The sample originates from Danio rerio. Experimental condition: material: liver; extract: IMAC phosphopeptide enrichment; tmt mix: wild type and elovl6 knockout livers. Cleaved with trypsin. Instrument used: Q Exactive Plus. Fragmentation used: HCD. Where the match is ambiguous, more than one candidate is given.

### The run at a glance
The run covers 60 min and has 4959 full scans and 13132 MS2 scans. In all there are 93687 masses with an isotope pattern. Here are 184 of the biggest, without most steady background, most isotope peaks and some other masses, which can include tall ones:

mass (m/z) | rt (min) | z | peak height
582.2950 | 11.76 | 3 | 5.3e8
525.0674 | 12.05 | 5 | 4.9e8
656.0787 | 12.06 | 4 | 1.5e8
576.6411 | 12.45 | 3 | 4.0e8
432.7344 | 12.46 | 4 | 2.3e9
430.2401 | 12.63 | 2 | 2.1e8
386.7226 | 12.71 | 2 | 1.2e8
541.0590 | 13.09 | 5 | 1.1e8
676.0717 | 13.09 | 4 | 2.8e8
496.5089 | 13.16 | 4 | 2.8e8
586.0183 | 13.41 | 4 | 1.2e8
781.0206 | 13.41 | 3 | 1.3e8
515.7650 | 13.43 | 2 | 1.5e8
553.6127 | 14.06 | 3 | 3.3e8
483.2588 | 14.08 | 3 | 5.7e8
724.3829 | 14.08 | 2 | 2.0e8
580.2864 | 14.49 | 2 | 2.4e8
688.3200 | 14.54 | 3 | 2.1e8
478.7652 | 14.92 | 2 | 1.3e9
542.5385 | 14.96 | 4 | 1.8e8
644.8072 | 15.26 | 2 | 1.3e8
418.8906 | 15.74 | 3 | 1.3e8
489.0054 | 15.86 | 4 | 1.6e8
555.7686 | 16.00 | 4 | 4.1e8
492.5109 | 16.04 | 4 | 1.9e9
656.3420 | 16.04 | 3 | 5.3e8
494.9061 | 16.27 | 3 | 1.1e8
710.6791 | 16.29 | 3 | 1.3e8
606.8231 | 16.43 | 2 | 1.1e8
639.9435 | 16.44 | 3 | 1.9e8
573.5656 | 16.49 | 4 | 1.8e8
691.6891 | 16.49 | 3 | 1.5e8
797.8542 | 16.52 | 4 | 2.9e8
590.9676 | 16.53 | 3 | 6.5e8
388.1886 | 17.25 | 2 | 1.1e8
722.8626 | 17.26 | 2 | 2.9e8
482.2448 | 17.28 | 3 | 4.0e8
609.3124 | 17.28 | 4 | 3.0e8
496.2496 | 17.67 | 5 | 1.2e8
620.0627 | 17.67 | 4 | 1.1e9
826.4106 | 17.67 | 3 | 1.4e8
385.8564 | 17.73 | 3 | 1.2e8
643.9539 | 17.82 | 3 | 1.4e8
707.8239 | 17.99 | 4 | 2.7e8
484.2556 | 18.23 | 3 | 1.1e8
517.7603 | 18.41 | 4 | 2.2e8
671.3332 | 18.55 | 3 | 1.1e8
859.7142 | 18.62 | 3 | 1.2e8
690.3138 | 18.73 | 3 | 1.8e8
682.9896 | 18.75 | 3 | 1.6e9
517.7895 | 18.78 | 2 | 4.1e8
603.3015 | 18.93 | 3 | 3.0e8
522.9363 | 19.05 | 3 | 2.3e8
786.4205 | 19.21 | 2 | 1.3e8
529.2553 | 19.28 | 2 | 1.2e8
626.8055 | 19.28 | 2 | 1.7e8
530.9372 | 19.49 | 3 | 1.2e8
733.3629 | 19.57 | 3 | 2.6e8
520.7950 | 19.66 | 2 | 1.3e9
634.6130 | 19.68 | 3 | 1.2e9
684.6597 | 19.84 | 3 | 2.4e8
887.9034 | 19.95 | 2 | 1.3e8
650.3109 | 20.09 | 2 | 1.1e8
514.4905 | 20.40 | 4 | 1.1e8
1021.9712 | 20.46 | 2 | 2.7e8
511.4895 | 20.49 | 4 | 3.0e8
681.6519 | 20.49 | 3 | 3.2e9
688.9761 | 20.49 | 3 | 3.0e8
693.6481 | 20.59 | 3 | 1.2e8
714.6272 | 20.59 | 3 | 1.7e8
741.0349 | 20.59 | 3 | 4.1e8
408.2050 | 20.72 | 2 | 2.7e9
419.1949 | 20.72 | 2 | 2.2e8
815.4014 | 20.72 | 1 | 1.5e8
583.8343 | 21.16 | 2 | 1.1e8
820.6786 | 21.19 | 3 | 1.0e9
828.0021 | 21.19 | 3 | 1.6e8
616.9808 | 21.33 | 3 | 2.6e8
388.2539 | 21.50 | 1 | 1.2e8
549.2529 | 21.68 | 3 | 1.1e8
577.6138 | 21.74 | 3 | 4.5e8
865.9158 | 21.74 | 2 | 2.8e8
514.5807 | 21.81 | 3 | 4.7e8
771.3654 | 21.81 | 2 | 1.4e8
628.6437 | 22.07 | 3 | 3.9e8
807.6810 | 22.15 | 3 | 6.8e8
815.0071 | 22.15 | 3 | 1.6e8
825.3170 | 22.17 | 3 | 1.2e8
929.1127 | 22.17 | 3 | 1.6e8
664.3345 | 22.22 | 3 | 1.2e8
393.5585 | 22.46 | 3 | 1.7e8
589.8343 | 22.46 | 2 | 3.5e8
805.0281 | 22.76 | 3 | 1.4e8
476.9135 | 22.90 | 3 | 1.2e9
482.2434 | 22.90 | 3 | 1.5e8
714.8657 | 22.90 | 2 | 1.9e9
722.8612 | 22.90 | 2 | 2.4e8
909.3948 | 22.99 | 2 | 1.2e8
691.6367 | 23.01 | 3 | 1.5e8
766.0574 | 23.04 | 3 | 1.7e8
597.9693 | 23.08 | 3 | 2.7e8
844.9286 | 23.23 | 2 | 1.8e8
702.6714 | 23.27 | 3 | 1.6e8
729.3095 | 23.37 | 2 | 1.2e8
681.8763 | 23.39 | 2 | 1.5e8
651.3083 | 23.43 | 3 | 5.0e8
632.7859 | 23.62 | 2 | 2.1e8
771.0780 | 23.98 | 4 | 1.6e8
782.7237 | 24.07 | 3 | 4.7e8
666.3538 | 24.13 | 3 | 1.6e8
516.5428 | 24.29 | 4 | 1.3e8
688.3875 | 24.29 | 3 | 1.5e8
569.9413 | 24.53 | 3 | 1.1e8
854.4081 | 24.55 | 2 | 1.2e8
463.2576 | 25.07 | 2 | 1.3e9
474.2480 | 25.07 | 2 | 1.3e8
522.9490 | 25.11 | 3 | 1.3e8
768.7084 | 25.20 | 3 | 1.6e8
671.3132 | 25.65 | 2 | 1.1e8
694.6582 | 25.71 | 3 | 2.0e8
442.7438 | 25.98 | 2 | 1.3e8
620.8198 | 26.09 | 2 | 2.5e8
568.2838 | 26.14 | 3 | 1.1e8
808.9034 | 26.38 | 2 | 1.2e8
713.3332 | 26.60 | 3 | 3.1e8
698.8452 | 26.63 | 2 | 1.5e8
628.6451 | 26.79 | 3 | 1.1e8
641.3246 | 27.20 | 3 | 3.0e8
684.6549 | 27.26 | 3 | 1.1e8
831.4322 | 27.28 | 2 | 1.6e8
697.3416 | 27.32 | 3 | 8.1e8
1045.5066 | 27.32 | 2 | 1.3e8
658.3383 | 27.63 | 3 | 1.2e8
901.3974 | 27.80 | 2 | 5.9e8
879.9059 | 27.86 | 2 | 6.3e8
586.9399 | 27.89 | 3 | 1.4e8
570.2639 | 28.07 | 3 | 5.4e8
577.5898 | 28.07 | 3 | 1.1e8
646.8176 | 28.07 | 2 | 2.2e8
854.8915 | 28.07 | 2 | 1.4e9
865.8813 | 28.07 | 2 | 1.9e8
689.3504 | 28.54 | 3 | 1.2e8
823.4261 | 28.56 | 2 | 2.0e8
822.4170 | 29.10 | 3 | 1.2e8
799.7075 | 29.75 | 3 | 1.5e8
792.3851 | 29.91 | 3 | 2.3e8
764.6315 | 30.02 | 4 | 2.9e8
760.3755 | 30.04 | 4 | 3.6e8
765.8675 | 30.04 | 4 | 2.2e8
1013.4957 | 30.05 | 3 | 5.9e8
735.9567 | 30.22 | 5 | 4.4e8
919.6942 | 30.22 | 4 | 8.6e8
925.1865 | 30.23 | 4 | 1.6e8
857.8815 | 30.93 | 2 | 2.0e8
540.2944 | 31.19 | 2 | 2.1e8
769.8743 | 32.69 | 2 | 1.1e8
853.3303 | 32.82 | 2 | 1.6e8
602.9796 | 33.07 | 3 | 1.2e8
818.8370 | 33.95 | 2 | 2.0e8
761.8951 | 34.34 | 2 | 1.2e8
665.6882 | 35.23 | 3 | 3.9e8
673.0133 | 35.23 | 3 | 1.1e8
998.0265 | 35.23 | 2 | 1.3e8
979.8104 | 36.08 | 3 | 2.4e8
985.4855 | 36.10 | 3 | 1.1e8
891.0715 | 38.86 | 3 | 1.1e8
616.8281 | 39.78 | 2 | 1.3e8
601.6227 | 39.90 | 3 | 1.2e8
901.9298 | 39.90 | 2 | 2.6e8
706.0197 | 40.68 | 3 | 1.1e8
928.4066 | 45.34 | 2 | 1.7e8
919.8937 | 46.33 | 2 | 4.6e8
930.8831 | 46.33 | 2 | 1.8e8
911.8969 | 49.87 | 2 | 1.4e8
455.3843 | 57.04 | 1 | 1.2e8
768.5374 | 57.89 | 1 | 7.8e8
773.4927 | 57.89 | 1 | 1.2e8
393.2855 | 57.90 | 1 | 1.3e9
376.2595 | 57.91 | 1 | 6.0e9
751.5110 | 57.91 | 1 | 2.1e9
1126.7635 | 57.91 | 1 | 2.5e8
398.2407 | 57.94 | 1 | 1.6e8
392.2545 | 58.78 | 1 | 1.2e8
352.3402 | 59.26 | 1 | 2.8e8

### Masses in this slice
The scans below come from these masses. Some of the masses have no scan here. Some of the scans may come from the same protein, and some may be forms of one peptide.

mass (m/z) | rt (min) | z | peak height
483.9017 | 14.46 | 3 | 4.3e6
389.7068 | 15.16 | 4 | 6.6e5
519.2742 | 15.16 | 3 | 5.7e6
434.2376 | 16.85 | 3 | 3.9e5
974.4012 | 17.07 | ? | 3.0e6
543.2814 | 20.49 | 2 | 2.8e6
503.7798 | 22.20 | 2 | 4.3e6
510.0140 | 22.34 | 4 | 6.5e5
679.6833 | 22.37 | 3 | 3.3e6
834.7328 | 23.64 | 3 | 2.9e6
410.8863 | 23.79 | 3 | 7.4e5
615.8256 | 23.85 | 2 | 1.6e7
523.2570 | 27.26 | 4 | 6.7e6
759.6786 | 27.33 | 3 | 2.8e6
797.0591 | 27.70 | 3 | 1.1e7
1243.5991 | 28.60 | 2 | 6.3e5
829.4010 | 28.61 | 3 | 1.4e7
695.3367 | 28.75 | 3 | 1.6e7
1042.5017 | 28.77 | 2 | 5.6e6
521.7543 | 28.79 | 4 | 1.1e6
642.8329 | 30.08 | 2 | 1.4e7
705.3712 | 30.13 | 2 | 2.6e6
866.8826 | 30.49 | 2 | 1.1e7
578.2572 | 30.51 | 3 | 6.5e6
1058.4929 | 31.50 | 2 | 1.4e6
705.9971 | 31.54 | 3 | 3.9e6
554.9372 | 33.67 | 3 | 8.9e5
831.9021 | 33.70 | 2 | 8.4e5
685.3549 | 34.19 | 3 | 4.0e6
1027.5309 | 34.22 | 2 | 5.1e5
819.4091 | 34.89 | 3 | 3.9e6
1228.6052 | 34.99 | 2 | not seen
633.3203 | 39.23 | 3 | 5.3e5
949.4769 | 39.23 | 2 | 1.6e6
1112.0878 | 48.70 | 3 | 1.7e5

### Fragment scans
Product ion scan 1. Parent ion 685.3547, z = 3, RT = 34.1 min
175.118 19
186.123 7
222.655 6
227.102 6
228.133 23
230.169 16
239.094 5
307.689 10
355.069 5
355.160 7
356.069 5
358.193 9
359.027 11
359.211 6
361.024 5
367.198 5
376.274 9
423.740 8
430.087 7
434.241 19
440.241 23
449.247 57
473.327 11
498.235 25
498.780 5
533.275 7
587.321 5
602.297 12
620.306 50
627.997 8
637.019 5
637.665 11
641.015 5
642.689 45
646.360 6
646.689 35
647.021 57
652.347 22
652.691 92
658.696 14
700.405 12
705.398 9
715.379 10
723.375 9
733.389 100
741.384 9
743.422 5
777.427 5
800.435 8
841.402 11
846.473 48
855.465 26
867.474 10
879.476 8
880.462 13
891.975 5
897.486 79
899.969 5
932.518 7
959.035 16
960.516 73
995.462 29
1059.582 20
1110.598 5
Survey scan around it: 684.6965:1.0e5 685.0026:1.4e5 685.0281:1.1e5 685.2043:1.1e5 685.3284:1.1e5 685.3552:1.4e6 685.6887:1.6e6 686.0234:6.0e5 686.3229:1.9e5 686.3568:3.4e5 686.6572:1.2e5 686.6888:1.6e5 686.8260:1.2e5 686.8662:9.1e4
Possible identities:
1) (+229.16)-ESSSILNVPGES(+79.97)TLRR (confidence 95%)
Fragment annotation: 175.12 y1, 222.66 y3++, 228.13 int LN, 230.17 whole tag, 307.69 y5-H3PO4++, 359.21 b1, 449.25 y8-H3PO4++, 498.24 y8++, 498.78 y9-H3PO4++, 533.28 b3, 602.30 b4-H2O, 620.31 b4, 652.69 precursor-H3PO4+++, 705.40 a5, 715.38 b5-H2O, 733.39 b5, 800.44 y7-H3PO4, 846.47 b6, 897.49 y8-H3PO4, 932.52 a7, 960.52 b7, 995.46 y8, 1059.58 b8, 1110.60 y10-H3PO4

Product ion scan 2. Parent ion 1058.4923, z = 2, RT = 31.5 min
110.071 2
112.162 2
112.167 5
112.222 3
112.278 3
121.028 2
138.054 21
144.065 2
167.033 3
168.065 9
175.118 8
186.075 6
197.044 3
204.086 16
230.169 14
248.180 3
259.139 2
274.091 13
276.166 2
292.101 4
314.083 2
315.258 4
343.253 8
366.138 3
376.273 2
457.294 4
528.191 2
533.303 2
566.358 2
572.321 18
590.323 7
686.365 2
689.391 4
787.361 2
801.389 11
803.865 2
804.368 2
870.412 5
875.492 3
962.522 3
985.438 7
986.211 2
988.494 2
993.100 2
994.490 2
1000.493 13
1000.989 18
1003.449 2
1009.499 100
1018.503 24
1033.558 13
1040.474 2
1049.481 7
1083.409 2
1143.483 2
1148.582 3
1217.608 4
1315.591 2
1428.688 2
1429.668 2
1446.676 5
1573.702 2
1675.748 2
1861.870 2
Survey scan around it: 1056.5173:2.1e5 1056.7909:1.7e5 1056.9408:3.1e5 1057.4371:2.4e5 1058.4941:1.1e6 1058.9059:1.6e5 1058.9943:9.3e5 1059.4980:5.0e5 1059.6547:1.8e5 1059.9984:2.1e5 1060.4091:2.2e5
Possible identities:
1) (+229.16)-LNDNDS(+79.97)DASSVVGGTVTR (confidence 99%)
Fragment annotation: 175.12 y1, 230.17 whole tag, 259.14 y2-NH3, 276.17 y2, 315.26 a1, 343.25 b1, 457.29 b2, 533.30 y5, 572.32 b3, 590.32 y6, 686.37 b4, 689.39 y7, 801.39 b5, 870.41 b6-H3PO4, 875.49 y9, 962.52 y10, 985.44 b7-H3PO4, 1009.50 precursor-H3PO4++, 1033.56 y11, 1049.48 precursor-H2O++, 1083.41 b7, 1148.58 y12, 1217.61 y13-H3PO4, 1315.59 y13, 1446.68 y15-H3PO4, 1675.75 y17-H3PO4

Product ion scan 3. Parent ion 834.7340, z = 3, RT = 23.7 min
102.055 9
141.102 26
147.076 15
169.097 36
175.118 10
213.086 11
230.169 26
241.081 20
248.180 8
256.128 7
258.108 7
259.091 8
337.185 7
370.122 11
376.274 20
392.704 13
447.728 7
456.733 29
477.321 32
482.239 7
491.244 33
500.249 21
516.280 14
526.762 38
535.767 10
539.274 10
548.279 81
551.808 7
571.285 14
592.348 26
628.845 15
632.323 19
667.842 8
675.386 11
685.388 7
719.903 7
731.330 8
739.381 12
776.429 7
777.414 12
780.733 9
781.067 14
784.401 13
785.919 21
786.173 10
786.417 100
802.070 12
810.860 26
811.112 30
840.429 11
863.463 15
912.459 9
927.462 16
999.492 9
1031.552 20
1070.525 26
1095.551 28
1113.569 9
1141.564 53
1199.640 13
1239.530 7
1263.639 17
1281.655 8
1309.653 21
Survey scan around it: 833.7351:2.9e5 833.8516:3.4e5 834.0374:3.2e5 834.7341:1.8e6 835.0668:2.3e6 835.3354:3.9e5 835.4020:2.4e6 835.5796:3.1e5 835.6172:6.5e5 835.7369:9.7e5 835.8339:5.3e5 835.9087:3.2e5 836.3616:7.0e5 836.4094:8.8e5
Possible identities:
1) (+42.01)-S(+79.97)EEGK(+229.16)QSAAPAPASTM(+15.99)DTK(+229.16) (confidence 99%)
Fragment annotation: 102.06 imm. E, 141.10 int AP-CO, 169.10 int AP, 230.17 whole tag, 241.08 b2-H3PO4, 256.13 int PAS, 259.09 int EE, 337.19 int APAP, 370.12 b3-H3PO4, 376.27 y1, 392.70 b5-H3PO4++, 456.73 b6-H3PO4++, 477.32 y2, 491.24 y7-NH3++, 500.25 b7-H3PO4++, 516.28 y8-CH4SO++, 535.77 b8-H3PO4++, 539.27 y8-H2O++, 548.28 y8++, 571.29 b9-H3PO4++, 592.35 y3, 632.32 y10++, 667.84 y11++, 675.39 y4-CH4SO, 739.38 y4, 776.43 y5-CH4SO, 784.40 b5-H3PO4, 802.07 precursor-H3PO4+++, 840.43 y5, 863.46 y6-CH4SO, 912.46 b6-H3PO4, 927.46 y6, 999.49 b7-H3PO4, 1031.55 y8-CH4SO, 1070.53 b8-H3PO4, 1095.55 y8, 1141.56 b9-H3PO4, 1199.64 y10-CH4SO, 1239.53 b9, 1263.64 y10, 1309.65 b11-H3PO4

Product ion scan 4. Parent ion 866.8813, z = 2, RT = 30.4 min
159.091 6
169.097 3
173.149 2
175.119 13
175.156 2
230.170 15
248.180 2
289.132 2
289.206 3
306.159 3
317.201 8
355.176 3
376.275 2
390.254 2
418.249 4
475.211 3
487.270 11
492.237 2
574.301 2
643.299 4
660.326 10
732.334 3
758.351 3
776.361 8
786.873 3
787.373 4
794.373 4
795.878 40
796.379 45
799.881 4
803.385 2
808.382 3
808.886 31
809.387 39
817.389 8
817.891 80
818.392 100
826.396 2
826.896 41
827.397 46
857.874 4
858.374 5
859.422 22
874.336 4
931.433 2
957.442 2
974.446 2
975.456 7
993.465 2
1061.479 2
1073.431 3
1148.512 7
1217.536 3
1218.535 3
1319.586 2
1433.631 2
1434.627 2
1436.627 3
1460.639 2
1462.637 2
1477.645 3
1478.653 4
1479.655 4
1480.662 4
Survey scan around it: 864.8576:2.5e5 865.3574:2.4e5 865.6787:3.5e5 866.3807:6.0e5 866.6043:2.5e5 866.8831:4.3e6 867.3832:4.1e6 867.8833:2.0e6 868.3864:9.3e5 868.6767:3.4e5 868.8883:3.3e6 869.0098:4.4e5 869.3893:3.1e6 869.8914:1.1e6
Possible identities:
1) (+229.16)-STS(+79.97)SSDAQPAWMR (confidence 98%)
Fragment annotation: 159.09 imm. W, 175.12 y1, 230.17 whole tag, 289.13 y2-NH3, 289.21 a1, 306.16 y2, 317.20 b1, 355.18 int PAW, 390.25 a2, 418.25 b2, 475.21 y3-NH3, 487.27 b3-H3PO4, 492.24 y3, 574.30 b4-H3PO4, 643.30 y5-NH3, 660.33 y5, 776.36 b6-H3PO4, 817.89 precursor-H3PO4++, 818.39 precursor-H3PO4++ isotope, 857.87 precursor-H2O++, 858.37 precursor-H2O++ isotope, 859.42 y7, 874.34 b6, 974.45 y8, 975.46 b8-H3PO4, 1061.48 y9, 1073.43 b8, 1148.51 y10, 1217.54 y11-H3PO4, 1218.54 y11-H3PO4 isotope

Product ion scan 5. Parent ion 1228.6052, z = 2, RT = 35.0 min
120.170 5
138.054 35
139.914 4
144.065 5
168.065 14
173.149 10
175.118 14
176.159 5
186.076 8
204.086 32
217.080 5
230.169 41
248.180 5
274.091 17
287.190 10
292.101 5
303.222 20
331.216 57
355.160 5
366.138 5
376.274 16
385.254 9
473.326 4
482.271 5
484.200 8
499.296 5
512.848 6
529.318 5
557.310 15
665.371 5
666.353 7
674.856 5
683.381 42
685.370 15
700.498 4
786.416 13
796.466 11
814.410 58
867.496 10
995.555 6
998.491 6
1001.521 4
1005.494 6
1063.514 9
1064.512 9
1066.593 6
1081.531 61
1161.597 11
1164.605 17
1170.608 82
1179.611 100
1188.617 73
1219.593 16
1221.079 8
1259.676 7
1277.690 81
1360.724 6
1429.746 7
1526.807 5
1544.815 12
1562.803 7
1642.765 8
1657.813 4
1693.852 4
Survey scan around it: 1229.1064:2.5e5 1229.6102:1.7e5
Possible identities:
1) (+229.16)-TPEQEPST(+79.97)PNAQALPSNPLR (confidence 98%)
Fragment annotation: 175.12 y1, 230.17 whole tag, 303.22 a1, 331.22 b1, 355.16 int PEQ, 385.25 y3, 482.27 y4-NH3, 484.20 int PEQE, 499.30 y4, 529.32 a3, 557.31 b3, 665.37 y6-H2O, 666.35 y6-NH3, 683.38 y6, 685.37 b4, 786.42 a5, 796.47 y7, 814.41 b5, 867.50 y8, 995.56 y9, 998.49 b7, 1066.59 y10, 1081.53 b8-H3PO4, 1179.61 precursor-H3PO4++, 1219.59 precursor-H2O++, 1259.68 y12-H2O, 1277.69 y12, 1360.72 y13-H3PO4, 1544.82 y15-H3PO4

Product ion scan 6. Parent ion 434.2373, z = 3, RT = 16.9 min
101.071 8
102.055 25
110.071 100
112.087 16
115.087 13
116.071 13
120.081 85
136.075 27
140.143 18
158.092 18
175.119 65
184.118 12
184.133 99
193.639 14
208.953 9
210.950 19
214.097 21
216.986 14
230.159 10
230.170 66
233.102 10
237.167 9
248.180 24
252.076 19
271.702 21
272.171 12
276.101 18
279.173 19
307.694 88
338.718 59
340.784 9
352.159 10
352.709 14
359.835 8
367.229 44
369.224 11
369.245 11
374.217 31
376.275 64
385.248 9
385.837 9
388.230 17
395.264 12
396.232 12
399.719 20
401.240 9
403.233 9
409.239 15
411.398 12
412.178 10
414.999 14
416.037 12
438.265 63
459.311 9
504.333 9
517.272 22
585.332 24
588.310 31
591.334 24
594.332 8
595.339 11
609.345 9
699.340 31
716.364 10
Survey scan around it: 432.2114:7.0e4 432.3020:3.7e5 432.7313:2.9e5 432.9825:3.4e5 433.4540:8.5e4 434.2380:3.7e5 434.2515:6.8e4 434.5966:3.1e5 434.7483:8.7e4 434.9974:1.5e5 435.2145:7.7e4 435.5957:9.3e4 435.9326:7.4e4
Possible identities:
1) (+229.16)-HAFQAEVNR (confidence 99%)
Fragment annotation: 101.07 imm. Q, 102.06 imm. E, 110.07 imm. H, 112.09 imm. R-NH3, 120.08 imm. F, 158.09 y1-NH3, 175.12 y1, 184.12 b1++, 230.17 whole tag, 367.23 b1, 388.23 y3, 438.27 b2, 517.27 y4, 585.33 b3, 588.31 y5, 699.34 y6-NH3, 716.36 y6

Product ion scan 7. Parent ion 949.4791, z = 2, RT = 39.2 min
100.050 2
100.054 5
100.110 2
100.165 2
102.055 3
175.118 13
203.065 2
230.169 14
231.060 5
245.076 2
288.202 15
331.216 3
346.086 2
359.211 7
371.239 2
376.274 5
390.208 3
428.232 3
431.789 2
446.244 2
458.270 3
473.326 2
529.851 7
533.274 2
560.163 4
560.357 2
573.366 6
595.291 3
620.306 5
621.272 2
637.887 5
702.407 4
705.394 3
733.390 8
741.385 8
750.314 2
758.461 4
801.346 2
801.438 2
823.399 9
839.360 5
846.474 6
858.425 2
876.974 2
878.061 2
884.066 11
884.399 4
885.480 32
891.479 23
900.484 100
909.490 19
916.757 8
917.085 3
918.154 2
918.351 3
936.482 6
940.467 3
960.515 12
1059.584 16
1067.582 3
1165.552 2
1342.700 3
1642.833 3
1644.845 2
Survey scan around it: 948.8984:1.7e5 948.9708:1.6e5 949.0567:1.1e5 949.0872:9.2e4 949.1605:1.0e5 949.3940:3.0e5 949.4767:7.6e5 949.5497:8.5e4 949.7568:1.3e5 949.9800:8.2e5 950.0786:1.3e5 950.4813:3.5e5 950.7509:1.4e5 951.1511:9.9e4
Relative to scan 1, the neutral mass is about 156.10 Da lighter. Shared peaks include that scan's b1, b3, b4, b5, b6, b7, b8 and y1. Shifted by that mass: scan 1's y8 to 839.36 (y7 here).
Possible identities:
1) (+229.16)-ESSSILNVPGEST(+79.97)LR (confidence 80%)
2) (+229.16)-ESSSILNVPGES(+79.97)TLR (confidence 20%)
Fragment annotation (first sequence): 102.06 imm. E, 175.12 y1, 230.17 whole tag, 288.20 y2, 331.22 a1, 359.21 b1, 371.24 y3-H3PO4, 428.23 b2-H2O, 446.24 b2, 458.27 y4-H3PO4, 533.27 b3, 620.31 b4, 705.39 a5, 733.39 b5, 741.39 y7-H3PO4, 839.36 y7, 846.47 b6, 900.48 precursor-H3PO4++, 940.47 precursor-H2O++, 960.52 b7, 1059.58 b8, 1067.58 y10-H3PO4, 1165.55 y10, 1342.70 b11

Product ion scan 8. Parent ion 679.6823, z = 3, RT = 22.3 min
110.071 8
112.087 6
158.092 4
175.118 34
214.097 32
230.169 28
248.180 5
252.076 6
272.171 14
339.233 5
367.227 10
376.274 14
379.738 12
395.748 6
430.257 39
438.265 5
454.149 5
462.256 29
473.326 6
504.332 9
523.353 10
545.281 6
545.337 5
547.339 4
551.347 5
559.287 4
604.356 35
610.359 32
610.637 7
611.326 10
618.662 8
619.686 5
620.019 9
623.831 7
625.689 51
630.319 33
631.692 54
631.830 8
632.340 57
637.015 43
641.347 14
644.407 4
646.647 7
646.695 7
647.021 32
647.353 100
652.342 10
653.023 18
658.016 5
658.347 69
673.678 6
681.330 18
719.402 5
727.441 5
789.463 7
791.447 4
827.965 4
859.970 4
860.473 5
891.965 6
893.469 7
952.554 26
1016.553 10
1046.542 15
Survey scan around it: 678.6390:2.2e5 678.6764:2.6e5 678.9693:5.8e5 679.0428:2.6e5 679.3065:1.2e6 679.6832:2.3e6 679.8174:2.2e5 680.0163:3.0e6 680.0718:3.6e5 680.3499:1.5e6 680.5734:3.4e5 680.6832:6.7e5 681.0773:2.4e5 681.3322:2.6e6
Possible identities:
1) (+229.16)-HAIM(+15.99)RS(+79.97)PQM(+15.99)VSAIVR (confidence 99%)
Fragment annotation: 110.07 imm. H, 112.09 imm. R-NH3, 158.09 y1-NH3, 175.12 y1, 230.17 whole tag, 339.23 a1, 367.23 b1, 438.27 b2, 462.26 b6-H3PO4++, 523.35 a3, 545.34 y5, 551.35 b3, 644.41 y6, 647.02 precursor-H3PO4+++, 658.35 precursor-CH4SO+++, 673.68 precursor-H2O+++, 727.44 y7-CH4SO, 791.45 y7, 952.55 y9-CH4SO, 1016.55 y9

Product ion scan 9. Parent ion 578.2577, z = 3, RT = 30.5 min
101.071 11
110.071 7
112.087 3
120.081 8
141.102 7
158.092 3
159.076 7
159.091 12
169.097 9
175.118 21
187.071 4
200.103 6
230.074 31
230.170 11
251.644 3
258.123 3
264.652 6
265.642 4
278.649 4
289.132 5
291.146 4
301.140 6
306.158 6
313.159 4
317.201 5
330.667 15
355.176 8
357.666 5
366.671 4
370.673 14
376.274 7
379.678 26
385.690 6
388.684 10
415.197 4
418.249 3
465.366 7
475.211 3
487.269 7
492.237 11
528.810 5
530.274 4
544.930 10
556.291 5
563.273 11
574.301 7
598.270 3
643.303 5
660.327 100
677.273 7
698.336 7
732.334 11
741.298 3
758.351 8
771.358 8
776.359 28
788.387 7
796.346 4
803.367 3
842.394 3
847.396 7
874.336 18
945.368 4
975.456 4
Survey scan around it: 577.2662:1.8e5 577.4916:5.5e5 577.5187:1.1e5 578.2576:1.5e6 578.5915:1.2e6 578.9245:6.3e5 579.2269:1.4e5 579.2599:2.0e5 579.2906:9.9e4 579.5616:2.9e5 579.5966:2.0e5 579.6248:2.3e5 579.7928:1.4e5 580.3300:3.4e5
The same neutral mass as scan 4, in a different charge state and at about the same time. Shared peaks include scan 4's b1, b2, b6, y1, y2, y3 and y5.
Possible identities:
1) (+229.16)-STS(+79.97)SSDAQPAWMR (confidence 70%)
2) (+229.16)-STSS(+79.97)SDAQPAWMR (confidence 15%)
3) (+229.16)-STSSS(+79.97)DAQPAWMR (confidence 10%)
Fragment annotation (first sequence): 101.07 imm. Q, 112.09 imm. R-NH3, 141.10 int PA-CO, 158.09 y1-NH3, 159.08 int DA-CO, 159.09 imm. W, 169.10 int PA, 175.12 y1, 187.07 int DA, 200.10 int AQ, 230.17 whole tag, 258.12 int AW, 289.13 y2-NH3, 306.16 y2, 317.20 b1, 330.67 y5++, 355.18 int PAW, 418.25 b2, 475.21 y3-NH3, 487.27 b3-H3PO4, 492.24 y3, 563.27 y4, 574.30 b4-H3PO4, 643.30 y5-NH3, 660.33 y5, 741.30 b5-H2O, 771.36 y6-NH3, 776.36 b6-H3PO4, 788.39 y6, 842.39 y7-NH3, 847.40 b7-H3PO4, 874.34 b6, 945.37 b7, 975.46 b8-H3PO4

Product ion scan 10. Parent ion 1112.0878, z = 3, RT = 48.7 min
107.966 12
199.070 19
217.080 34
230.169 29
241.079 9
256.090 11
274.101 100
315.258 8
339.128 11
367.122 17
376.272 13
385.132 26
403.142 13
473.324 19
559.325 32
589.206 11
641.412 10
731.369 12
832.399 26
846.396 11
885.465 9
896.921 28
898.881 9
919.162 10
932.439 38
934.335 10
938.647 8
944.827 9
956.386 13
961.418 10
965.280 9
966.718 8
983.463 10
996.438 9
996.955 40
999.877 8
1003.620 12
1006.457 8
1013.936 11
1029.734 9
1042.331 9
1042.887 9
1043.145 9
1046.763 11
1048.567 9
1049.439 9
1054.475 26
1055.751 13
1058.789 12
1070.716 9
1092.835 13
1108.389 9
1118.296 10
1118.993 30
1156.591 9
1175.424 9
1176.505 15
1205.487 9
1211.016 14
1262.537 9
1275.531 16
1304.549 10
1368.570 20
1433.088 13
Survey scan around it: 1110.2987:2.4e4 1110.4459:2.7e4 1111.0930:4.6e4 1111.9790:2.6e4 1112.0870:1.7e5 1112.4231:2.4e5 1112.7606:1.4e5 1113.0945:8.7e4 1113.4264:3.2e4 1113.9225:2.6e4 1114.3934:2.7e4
Possible identities:
1) (+229.16)-LTDGDDDDETK(+229.16)EAEDEDS(+79.97)EGEEGS(+79.97)E (confidence 99%)
Fragment annotation: 217.08 y2-H3PO4, 230.17 whole tag, 274.10 y3-H3PO4, 315.26 a1, 403.14 y4-H3PO4, 559.33 b3, 589.21 y6-H3PO4, 731.37 b5, 832.40 b11++, 846.40 b6, 896.92 b12++, 932.44 b13++, 961.42 b7, 996.96 b14++, 1054.48 b15++, 1118.99 b16++, 1176.51 b17++, 1205.49 b9, 1211.02 b18-H3PO4++, 1275.53 b19-H3PO4++, 1368.57 b21-H3PO4++, 1433.09 b22-H3PO4++

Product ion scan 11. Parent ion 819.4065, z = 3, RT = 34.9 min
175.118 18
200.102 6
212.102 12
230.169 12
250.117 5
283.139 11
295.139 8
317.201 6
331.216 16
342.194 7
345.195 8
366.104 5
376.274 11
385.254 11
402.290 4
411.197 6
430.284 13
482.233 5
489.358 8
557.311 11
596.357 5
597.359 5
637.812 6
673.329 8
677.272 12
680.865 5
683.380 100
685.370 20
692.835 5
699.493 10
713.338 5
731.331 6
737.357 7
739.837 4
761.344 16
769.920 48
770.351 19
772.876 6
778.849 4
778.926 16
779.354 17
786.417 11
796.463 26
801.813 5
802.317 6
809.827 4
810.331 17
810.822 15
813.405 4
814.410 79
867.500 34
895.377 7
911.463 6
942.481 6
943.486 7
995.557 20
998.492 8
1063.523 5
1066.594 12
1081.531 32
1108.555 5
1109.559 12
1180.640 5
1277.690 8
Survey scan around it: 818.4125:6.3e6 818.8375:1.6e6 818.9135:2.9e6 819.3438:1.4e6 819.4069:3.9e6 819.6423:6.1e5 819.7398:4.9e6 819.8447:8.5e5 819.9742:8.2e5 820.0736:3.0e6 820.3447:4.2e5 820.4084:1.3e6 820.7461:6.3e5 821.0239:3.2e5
The same neutral mass as scan 5, in a different charge state and at about the same time. Shared peaks include that scan's y1, y3, y6, y7, y8, y9, y10 and y12.
Possible identities:
1) (+229.16)-TPEQEPST(+79.97)PNAQALPSNPLR (confidence 95%)
Fragment annotation: 175.12 y1, 200.10 int AQ, 212.10 int PN, 230.17 whole tag, 283.14 int PNA, 331.22 b1, 342.19 y6++, 366.10 int PST(+79.97), 385.25 y3, 411.20 int PNAQ, 482.23 int PNAQA, 557.31 b3, 680.87 y13-H3PO4++, 683.38 y6, 685.37 b4, 786.42 a5, 796.46 y7, 813.41 precursor-H2O+++, 814.41 b5, 867.50 y8, 911.46 b6, 995.56 y9, 998.49 b7, 1066.59 y10, 1081.53 b8-H3PO4, 1180.64 y11, 1277.69 y12

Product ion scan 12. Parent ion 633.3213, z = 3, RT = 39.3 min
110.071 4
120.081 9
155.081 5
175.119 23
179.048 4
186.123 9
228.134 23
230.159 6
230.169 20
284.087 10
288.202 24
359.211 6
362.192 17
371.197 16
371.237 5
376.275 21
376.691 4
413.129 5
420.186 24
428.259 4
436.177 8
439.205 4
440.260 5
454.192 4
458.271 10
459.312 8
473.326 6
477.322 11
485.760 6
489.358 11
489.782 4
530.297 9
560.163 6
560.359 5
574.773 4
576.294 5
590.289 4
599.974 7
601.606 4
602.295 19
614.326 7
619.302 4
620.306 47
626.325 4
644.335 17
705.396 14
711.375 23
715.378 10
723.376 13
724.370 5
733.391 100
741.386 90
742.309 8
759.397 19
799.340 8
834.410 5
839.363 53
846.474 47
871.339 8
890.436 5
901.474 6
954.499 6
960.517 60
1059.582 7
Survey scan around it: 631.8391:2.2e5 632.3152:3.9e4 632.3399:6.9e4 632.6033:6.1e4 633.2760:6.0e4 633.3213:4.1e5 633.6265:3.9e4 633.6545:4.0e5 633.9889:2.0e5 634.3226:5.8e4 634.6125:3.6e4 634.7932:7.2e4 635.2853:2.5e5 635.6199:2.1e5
Compared with scan 1, the neutral mass is about 156.10 Da lighter. Recurring here: scan 1's b1, b4, b5, b6, b7, b8 and y1. Moved by the same mass, divided by the ion's charge: that scan's y8 to 839.36 (y7 here), y8++ to 420.19 (y7++ here).
Possible identities:
1) (+229.16)-ESSSILNVPGES(+79.97)TLR (confidence 85%)
2) (+229.16)-ESSSILNVPGEST(+79.97)LR (confidence 10%)
Fragment annotation (first sequence): 155.08 int PG, 175.12 y1, 186.12 y3-H2O++, 228.13 int LN, 230.17 whole tag, 288.20 y2, 359.21 b1, 371.20 y7-H3PO4++, 371.24 y3-H2O, 420.19 y7++, 458.27 y4-H3PO4, 574.77 y10-NH3++, 602.30 b4-H2O, 620.31 b4, 644.34 y6-H3PO4, 705.40 a5, 715.38 b5-H2O, 733.39 b5, 741.39 y7-H3PO4, 742.31 y6, 839.36 y7, 846.47 b6, 954.50 y9-H3PO4, 960.52 b7, 1059.58 b8

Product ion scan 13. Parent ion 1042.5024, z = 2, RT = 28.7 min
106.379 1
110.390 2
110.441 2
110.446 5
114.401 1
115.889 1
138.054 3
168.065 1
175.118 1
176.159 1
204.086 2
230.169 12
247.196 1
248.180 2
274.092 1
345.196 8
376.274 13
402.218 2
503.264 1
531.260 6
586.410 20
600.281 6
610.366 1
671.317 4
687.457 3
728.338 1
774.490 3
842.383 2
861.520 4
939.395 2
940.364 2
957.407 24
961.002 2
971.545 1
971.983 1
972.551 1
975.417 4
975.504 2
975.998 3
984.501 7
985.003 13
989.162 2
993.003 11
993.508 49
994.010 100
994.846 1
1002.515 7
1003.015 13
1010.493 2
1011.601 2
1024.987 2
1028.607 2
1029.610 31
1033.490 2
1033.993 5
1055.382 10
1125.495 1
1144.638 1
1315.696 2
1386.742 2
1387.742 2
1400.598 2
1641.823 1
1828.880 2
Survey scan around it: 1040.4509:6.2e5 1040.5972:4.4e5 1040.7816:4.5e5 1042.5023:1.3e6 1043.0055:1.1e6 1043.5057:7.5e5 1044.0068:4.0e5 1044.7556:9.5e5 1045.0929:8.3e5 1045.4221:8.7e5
Possible identities:
1) (+229.16)-DGES(+79.97)AGNDPASSTPLK(+229.16) (confidence 99%)
Fragment annotation: 230.17 whole tag, 345.20 b1, 376.27 y1, 402.22 b2, 503.26 a3, 531.26 b3, 586.41 y3, 600.28 b4-H3PO4, 671.32 b5-H3PO4, 687.46 y4, 728.34 b6-H3PO4, 774.49 y5, 842.38 b7-H3PO4, 861.52 y6, 940.36 b7, 957.41 b8-H3PO4, 993.51 precursor-H3PO4++, 994.01 precursor-H3PO4++ isotope, 1011.60 y8-H2O, 1029.61 y8, 1033.49 precursor-H2O++, 1033.99 precursor-NH3++, 1055.38 b8, 1125.50 b10-H3PO4, 1144.64 y9, 1315.70 y11, 1386.74 y12, 1387.74 y12 isotope, 1400.60 b13-H3PO4, 1641.82 y15-H3PO4

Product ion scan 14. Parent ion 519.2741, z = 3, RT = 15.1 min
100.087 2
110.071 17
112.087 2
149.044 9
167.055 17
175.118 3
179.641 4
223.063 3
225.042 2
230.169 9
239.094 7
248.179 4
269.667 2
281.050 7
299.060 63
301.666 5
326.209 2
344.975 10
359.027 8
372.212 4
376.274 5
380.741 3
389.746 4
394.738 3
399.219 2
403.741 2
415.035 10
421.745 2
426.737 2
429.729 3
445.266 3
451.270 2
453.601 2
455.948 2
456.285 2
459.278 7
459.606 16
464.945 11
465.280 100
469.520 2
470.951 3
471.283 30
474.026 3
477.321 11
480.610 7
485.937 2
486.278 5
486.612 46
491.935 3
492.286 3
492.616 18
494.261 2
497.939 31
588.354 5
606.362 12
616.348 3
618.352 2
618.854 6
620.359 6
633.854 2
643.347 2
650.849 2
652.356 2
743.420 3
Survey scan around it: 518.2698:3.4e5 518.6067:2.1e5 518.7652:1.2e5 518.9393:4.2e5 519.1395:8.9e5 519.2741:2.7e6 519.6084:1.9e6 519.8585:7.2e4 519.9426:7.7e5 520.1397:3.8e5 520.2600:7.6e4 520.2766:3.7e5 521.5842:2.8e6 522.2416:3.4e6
Possible identities:
1) (+229.16)-RM(+15.99)S(+79.97)LHETK(+229.16) (confidence 99%)
Fragment annotation: 110.07 imm. H, 112.09 imm. R-NH3, 230.17 whole tag, 301.67 b3-H3PO4++, 372.21 y4++, 376.27 y1, 426.74 b5-H3PO4++, 477.32 y2, 486.61 precursor-H3PO4+++, 497.94 precursor-CH4SO+++, 588.35 y3-H2O, 606.36 y3, 743.42 y4

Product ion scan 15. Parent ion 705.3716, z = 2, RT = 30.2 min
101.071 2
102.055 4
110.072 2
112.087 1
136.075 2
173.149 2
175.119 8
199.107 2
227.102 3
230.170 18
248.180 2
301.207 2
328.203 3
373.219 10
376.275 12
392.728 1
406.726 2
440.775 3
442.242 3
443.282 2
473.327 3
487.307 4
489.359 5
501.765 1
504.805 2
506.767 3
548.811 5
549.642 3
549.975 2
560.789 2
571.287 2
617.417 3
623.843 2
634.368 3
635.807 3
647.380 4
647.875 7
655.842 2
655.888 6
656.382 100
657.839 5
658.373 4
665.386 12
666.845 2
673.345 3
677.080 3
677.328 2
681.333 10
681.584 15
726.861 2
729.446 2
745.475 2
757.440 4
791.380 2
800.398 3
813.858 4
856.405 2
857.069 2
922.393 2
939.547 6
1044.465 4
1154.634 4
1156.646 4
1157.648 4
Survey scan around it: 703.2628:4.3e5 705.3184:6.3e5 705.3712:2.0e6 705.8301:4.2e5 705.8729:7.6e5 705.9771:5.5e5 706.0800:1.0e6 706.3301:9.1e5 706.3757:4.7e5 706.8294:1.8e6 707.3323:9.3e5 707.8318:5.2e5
Possible identities:
1) (+229.16)-GGVTNVLS(+79.97)PTR (confidence 99%)
Fragment annotation: 112.09 imm. R-NH3, 175.12 y1, 230.17 whole tag, 373.22 y3, 442.24 y4-H3PO4, 443.28 b3, 656.38 precursor-H3PO4++, 658.37 b5, 729.45 a6, 757.44 b6, 939.55 b8-H3PO4

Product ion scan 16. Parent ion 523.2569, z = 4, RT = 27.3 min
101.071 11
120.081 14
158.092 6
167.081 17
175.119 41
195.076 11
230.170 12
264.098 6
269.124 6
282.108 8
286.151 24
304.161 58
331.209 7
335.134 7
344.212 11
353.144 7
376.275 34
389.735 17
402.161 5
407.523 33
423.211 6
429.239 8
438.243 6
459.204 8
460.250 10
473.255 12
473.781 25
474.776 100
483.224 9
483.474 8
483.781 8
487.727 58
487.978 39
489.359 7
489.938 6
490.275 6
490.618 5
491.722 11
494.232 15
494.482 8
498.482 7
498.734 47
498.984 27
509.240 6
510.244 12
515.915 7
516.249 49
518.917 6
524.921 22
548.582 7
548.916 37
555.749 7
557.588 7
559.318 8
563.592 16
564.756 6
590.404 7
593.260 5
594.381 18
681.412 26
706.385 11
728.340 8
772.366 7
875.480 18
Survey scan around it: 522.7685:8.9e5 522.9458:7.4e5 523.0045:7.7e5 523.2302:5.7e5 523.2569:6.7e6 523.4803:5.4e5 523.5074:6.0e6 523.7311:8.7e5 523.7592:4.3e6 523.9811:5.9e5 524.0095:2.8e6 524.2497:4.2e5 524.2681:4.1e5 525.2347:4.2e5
Possible identities:
1) (+229.16)-RTS(+79.97)MGGTQQQFVEGVR (confidence 40%)
2) (+229.16)-RTSMGGT(+79.97)QQQFVEGVR (confidence 35%)
3) (+229.16)-RT(+79.97)SMGGTQQQFVEGVR (confidence 10%)
Fragment annotation (first sequence): 101.07 imm. Q, 120.08 imm. F, 158.09 y1-NH3, 175.12 y1, 230.17 whole tag, 331.21 y3, 460.25 y4, 491.72 b7-H2O++, 555.75 b8-H2O++, 559.32 y5, 564.76 b8++, 706.39 y6

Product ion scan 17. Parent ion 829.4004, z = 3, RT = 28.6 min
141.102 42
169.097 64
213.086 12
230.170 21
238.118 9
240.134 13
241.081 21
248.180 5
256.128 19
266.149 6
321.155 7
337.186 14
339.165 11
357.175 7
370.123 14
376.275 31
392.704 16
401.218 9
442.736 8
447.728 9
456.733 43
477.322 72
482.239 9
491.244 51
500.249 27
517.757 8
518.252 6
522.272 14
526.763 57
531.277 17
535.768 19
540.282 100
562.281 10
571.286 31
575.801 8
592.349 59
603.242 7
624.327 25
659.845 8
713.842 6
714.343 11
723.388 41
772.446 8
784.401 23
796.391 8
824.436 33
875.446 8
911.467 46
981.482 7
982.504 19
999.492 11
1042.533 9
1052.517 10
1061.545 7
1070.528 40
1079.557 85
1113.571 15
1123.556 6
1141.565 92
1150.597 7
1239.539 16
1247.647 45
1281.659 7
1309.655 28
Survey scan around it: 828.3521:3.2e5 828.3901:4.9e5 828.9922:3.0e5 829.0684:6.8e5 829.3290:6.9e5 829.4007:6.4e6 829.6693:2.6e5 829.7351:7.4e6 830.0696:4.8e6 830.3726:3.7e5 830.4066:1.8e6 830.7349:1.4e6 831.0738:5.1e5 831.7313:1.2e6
Compared with scan 3, the neutral mass is about 16.00 Da lighter. Recurring here: scan 3's b9, y1, y2 and y3. Moved by the same mass, divided by the ion's charge: scan 3's y4 to 723.39, y5 to 824.44, y6 to 911.47, y8 to 1079.56, y8++ to 540.28.
Possible identities:
1) (+42.01)-S(+79.97)EEGK(+229.16)QSAAPAPASTMDTK(+229.16) (confidence 99%)
Fragment annotation: 141.10 int AP-CO, 169.10 int AP, 230.17 whole tag, 238.12 int PAS-H2O, 240.13 int AAP, 241.08 b2-H3PO4, 256.13 int PAS, 266.15 int PAP, 337.19 int APAP, 357.18 int PAST, 370.12 b3-H3PO4, 376.28 y1, 392.70 b5-H3PO4++, 447.73 y6-NH3++, 456.73 b6-H3PO4++, 477.32 y2, 500.25 b7-H3PO4++, 531.28 y8-H2O++, 535.77 b8-H3PO4++, 540.28 y8++, 571.29 b9-H3PO4++, 575.80 y9++, 592.35 y3, 603.24 int PASTMD, 624.33 y10++, 659.85 y11++, 723.39 y4, 784.40 b5-H3PO4, 824.44 y5, 911.47 y6, 982.50 y7, 999.49 b7-H3PO4, 1061.55 y8-H2O, 1070.53 b8-H3PO4, 1079.56 y8, 1141.57 b9-H3PO4, 1150.60 y9, 1239.54 b9, 1247.65 y10, 1309.66 b11-H3PO4

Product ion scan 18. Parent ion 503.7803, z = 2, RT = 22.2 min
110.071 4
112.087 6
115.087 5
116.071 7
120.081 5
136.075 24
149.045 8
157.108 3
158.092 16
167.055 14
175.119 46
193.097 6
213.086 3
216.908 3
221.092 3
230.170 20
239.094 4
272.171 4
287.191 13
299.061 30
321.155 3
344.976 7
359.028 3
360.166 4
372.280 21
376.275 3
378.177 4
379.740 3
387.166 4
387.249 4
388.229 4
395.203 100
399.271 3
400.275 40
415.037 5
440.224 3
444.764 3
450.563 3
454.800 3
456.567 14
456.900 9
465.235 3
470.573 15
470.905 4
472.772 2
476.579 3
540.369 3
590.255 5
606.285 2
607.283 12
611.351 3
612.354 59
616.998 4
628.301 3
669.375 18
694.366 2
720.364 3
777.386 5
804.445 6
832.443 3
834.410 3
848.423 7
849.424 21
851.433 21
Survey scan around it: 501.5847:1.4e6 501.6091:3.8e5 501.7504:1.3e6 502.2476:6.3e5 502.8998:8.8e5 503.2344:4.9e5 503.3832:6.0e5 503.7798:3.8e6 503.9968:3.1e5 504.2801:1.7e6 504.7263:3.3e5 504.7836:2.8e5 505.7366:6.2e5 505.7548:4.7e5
Possible identities:
1) (+229.16)-GIPDGYR (confidence 65%)
2) another sequence or form (confidence 35%)
Fragment annotation: 112.09 imm. R-NH3, 136.08 imm. Y, 157.11 y1-H2O, 158.09 y1-NH3, 175.12 y1, 193.10 int GY-CO, 213.09 int PD, 221.09 int GY, 230.17 whole tag, 287.19 b1, 321.16 y2-NH3, 372.28 a2, 378.18 y3-NH3, 395.20 y3, 400.28 b2, 590.26 y5-NH3, 607.28 y5, 612.35 b4, 669.38 b5, 720.36 y6, 804.45 a6, 832.44 b6

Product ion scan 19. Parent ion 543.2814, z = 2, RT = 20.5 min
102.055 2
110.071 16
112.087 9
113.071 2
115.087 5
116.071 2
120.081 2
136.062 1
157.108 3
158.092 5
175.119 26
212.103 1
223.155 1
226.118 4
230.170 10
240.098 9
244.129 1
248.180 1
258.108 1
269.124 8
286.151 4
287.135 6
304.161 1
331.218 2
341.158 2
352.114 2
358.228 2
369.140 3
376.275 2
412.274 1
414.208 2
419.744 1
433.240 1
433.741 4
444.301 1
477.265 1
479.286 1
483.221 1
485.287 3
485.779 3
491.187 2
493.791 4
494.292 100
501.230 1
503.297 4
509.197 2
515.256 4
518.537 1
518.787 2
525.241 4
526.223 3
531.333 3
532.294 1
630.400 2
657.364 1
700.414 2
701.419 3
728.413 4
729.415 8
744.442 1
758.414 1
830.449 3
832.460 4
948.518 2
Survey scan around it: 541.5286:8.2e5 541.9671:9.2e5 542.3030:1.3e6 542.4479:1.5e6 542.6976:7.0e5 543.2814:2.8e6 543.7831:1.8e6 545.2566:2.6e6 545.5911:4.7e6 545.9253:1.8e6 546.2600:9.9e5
Possible identities:
1) (+229.16)-TLSVNS(+79.97)R (confidence 70%)
2) another sequence or form (confidence 30%)
Fragment annotation: 112.09 imm. R-NH3, 157.11 y1-H2O, 158.09 y1-NH3, 175.12 y1, 230.17 whole tag, 331.22 b1, 444.30 b2, 494.29 precursor-H3PO4++, 531.33 b3, 630.40 b4, 657.36 y6-H3PO4, 744.44 b5

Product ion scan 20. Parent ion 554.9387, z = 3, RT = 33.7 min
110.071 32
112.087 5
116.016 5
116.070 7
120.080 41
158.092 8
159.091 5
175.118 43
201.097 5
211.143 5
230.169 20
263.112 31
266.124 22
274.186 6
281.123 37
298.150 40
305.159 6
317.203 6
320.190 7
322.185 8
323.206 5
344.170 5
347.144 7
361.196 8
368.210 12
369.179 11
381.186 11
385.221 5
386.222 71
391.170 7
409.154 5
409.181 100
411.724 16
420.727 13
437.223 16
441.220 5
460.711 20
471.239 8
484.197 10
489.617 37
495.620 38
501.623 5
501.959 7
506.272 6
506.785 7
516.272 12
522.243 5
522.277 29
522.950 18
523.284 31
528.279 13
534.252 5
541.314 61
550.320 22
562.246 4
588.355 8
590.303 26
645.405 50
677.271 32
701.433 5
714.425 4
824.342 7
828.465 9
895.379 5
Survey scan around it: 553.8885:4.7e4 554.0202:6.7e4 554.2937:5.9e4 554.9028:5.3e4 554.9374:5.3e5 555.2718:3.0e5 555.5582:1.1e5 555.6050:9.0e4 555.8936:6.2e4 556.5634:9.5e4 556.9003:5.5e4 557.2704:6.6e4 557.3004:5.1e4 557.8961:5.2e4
Possible identities:
1) (+229.16)-SS(+79.97)PRNS(+79.97)PLLFR (confidence 85%)
2) another sequence or form (confidence 15%)
Fragment annotation: 112.09 imm. R-NH3, 120.08 imm. F, 158.09 y1-NH3, 175.12 y1, 230.17 whole tag, 305.16 y2-NH3, 317.20 b1, 320.19 b4-H3PO4++, 322.19 y2, 323.21 y5++, 369.18 b4++, 386.22 b2-H3PO4, 460.71 b6-H3PO4++, 484.20 b2, 522.28 precursor-H3PO4+++, 541.31 y9-H3PO4++, 590.30 y9++, 645.41 y5, 714.43 y6-H3PO4, 828.47 y7-H3PO4

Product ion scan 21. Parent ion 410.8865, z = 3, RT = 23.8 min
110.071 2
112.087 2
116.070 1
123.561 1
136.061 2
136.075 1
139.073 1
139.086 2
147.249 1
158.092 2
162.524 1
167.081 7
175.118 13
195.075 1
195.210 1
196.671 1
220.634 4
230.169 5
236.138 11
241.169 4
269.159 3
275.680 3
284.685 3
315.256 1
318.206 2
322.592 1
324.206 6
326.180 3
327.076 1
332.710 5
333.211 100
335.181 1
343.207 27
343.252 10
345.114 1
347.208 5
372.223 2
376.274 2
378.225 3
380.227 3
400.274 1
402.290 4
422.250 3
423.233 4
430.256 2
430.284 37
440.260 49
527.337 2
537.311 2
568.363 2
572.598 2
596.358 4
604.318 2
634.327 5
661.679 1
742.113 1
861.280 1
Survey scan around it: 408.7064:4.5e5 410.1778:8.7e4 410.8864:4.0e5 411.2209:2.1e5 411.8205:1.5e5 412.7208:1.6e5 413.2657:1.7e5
Possible identities:
1) (+229.16)-LSPS(+79.97)PPPAR (confidence 99%)
Fragment annotation: 112.09 imm. R-NH3, 158.09 y1-NH3, 175.12 y1, 220.63 y4++, 230.17 whole tag, 269.16 y5++, 315.26 a1, 326.18 y3-NH3, 343.21 y3, 343.25 b1, 378.23 precursor-H3PO4+++, 402.29 a2, 422.25 y4-H2O, 423.23 y4-NH3, 430.28 b2, 440.26 y4, 527.34 b3, 537.31 y5, 596.36 b4-H3PO4

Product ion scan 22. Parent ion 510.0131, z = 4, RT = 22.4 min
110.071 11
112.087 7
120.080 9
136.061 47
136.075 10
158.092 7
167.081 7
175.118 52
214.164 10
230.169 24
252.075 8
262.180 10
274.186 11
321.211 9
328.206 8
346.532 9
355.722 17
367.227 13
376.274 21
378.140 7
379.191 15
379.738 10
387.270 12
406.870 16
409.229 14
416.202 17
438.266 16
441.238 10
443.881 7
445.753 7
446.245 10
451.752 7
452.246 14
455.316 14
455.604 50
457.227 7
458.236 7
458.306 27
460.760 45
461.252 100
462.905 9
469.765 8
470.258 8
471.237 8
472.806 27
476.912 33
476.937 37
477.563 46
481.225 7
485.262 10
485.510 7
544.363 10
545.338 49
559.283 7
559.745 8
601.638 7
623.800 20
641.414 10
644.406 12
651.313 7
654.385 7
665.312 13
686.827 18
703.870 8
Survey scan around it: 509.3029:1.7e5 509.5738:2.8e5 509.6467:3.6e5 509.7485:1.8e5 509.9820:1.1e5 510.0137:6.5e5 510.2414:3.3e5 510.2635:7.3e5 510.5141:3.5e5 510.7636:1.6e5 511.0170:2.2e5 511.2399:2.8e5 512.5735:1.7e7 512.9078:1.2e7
The same neutral mass as scan 8, in a different charge state and at about the same time. Shared peaks include that scan's b1, b2, y1, y5 and y6.
Possible identities:
1) (+229.16)-HAIM(+15.99)RS(+79.97)PQM(+15.99)VSAIVR (confidence 99%)
Fragment annotation: 110.07 imm. H, 112.09 imm. R-NH3, 158.09 y1-NH3, 175.12 y1, 230.17 whole tag, 274.19 y2, 367.23 b1, 387.27 y3, 416.20 b8+++, 438.27 b2, 458.31 y4, 545.34 y5, 623.80 b8++, 644.41 y6

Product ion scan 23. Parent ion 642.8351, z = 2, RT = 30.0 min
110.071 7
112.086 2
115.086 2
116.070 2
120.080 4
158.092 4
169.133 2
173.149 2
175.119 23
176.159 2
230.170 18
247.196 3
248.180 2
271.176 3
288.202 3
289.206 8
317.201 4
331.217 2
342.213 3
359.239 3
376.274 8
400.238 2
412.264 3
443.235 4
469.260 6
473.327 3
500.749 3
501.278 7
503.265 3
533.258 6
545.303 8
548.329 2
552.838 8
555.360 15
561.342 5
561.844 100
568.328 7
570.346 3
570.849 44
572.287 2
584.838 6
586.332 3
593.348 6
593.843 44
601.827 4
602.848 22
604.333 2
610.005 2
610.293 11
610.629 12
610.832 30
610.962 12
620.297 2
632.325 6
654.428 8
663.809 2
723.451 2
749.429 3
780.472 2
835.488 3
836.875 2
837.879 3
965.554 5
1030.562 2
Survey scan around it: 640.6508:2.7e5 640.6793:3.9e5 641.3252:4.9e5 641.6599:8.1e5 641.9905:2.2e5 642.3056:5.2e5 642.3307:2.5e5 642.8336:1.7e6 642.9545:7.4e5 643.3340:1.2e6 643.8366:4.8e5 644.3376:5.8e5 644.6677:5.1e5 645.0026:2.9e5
Possible identities:
1) (+229.16)-SM(+15.99)S(+79.97)VPVALR (confidence 98%)
Fragment annotation: 112.09 imm. R-NH3, 158.09 y1-NH3, 175.12 y1, 230.17 whole tag, 271.18 y2-NH3, 288.20 y2, 289.21 a1, 317.20 b1, 342.21 y3-NH3, 359.24 y3, 400.24 b2-CH4SO, 533.26 b3-H3PO4, 555.36 y5, 593.84 precursor-H3PO4++, 610.83 precursor-CH4SO++, 632.33 b4-H3PO4, 654.43 y6, 723.45 y7-H3PO4

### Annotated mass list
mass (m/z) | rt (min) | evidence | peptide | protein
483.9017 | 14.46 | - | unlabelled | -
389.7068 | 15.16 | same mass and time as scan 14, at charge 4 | (+229.16)-RM(+15.99)S(+79.97)LHETK(+229.16) | si:ch211-1i11.3
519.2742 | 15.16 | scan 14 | (+229.16)-RM(+15.99)S(+79.97)LHETK(+229.16) | si:ch211-1i11.3
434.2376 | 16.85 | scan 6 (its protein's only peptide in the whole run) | (+229.16)-HAFQAEVNR | hsp90b1 (rests on one peptide)
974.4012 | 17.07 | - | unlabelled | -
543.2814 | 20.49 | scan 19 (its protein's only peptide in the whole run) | (+229.16)-TLSVNS(+79.97)R (uncertain) | phldb2a, if the peptide is right (rests on one peptide)
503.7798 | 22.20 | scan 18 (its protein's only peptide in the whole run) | (+229.16)-GIPDGYR (uncertain) | cat, if the peptide is right (rests on one peptide)
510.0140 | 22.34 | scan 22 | (+229.16)-HAIM(+15.99)RS(+79.97)PQM(+15.99)VSAIVR | ctnnb1
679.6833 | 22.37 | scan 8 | (+229.16)-HAIM(+15.99)RS(+79.97)PQM(+15.99)VSAIVR | ctnnb1
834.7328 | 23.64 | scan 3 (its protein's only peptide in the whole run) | (+42.01)-S(+79.97)EEGK(+229.16)QSAAPAPASTM(+15.99)DTK(+229.16) | nrbp1 (rests on one peptide)
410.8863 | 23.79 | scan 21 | (+229.16)-LSPS(+79.97)PPPAR | lmna
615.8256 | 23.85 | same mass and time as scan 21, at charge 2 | (+229.16)-LSPS(+79.97)PPPAR | lmna
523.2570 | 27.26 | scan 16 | (+229.16)-RTS(+79.97)MGGTQQQFVEGVR (site uncertain) | ctnnb1
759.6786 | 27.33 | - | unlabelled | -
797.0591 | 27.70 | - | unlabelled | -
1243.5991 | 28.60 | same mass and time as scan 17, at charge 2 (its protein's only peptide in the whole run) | (+42.01)-S(+79.97)EEGK(+229.16)QSAAPAPASTMDTK(+229.16) | nrbp1 (rests on one peptide)
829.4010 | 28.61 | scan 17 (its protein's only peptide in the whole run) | (+42.01)-S(+79.97)EEGK(+229.16)QSAAPAPASTMDTK(+229.16) | nrbp1 (rests on one peptide)
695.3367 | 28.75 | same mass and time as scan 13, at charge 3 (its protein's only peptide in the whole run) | (+229.16)-DGES(+79.97)AGNDPASSTPLK(+229.16) | si:ch211-132g1.3 (rests on one peptide)
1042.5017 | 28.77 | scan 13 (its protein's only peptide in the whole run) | (+229.16)-DGES(+79.97)AGNDPASSTPLK(+229.16) | si:ch211-132g1.3 (rests on one peptide)
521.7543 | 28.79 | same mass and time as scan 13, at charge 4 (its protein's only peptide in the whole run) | (+229.16)-DGES(+79.97)AGNDPASSTPLK(+229.16) | si:ch211-132g1.3 (rests on one peptide)
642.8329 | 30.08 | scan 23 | (+229.16)-SM(+15.99)S(+79.97)VPVALR | si:ch211-1i11.3
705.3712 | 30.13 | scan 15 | (+229.16)-GGVTNVLS(+79.97)PTR | lmna
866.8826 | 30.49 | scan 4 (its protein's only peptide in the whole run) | (+229.16)-STS(+79.97)SSDAQPAWMR | dync1h1 (rests on one peptide)
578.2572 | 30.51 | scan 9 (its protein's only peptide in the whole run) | (+229.16)-STS(+79.97)SSDAQPAWMR (site uncertain) | dync1h1 (rests on one peptide)
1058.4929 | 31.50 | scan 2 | (+229.16)-LNDNDS(+79.97)DASSVVGGTVTR | lmna
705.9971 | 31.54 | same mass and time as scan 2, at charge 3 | (+229.16)-LNDNDS(+79.97)DASSVVGGTVTR | lmna
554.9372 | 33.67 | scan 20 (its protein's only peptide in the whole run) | (+229.16)-SS(+79.97)PRNS(+79.97)PLLFR | pde4ca (rests on one peptide)
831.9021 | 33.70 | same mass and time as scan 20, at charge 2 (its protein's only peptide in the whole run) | (+229.16)-SS(+79.97)PRNS(+79.97)PLLFR | pde4ca (rests on one peptide)
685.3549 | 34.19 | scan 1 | (+229.16)-ESSSILNVPGES(+79.97)TLRR | mink1
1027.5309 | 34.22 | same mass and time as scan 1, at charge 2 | (+229.16)-ESSSILNVPGES(+79.97)TLRR | mink1
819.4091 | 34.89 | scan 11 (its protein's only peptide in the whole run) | (+229.16)-TPEQEPST(+79.97)PNAQALPSNPLR | mmgt1 (rests on one peptide)
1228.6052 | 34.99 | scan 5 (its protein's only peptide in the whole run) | (+229.16)-TPEQEPST(+79.97)PNAQALPSNPLR | mmgt1 (rests on one peptide)
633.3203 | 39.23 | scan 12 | (+229.16)-ESSSILNVPGES(+79.97)TLR (site uncertain) | mink1
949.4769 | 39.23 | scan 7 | (+229.16)-ESSSILNVPGEST(+79.97)LR (site uncertain) | mink1
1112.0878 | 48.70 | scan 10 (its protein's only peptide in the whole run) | (+229.16)-LTDGDDDDETK(+229.16)EAEDEDS(+79.97)EGEEGS(+79.97)E | mrto4 (rests on one peptide)

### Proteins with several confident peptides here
- Scans 1, 7 and 12: 2 peptides of non-specific serine/threonine protein kinase (mink1, A0A8M9QDG2). These scans cover residues 338-353 of its 1314 residues.
- Scans 2, 15 and 21: 3 peptides of Lamin A (lmna, B3DKC5). These scans cover residues 12-22, 386-394 and 428-445 of its 659 residues.
- Scans 8, 16 and 22: 2 peptides of Catenin beta-1 (ctnnb1, F1QGH7). These scans cover residues 185-199 and 549-564 of its 780 residues.
- Scans 14 and 23: 2 peptides of mitogen-activated protein kinase kinase kinase (si:ch211-1i11.3, A0A2R8QB27). These scans cover residues 8-15 and 916-924 of its 1324 residues.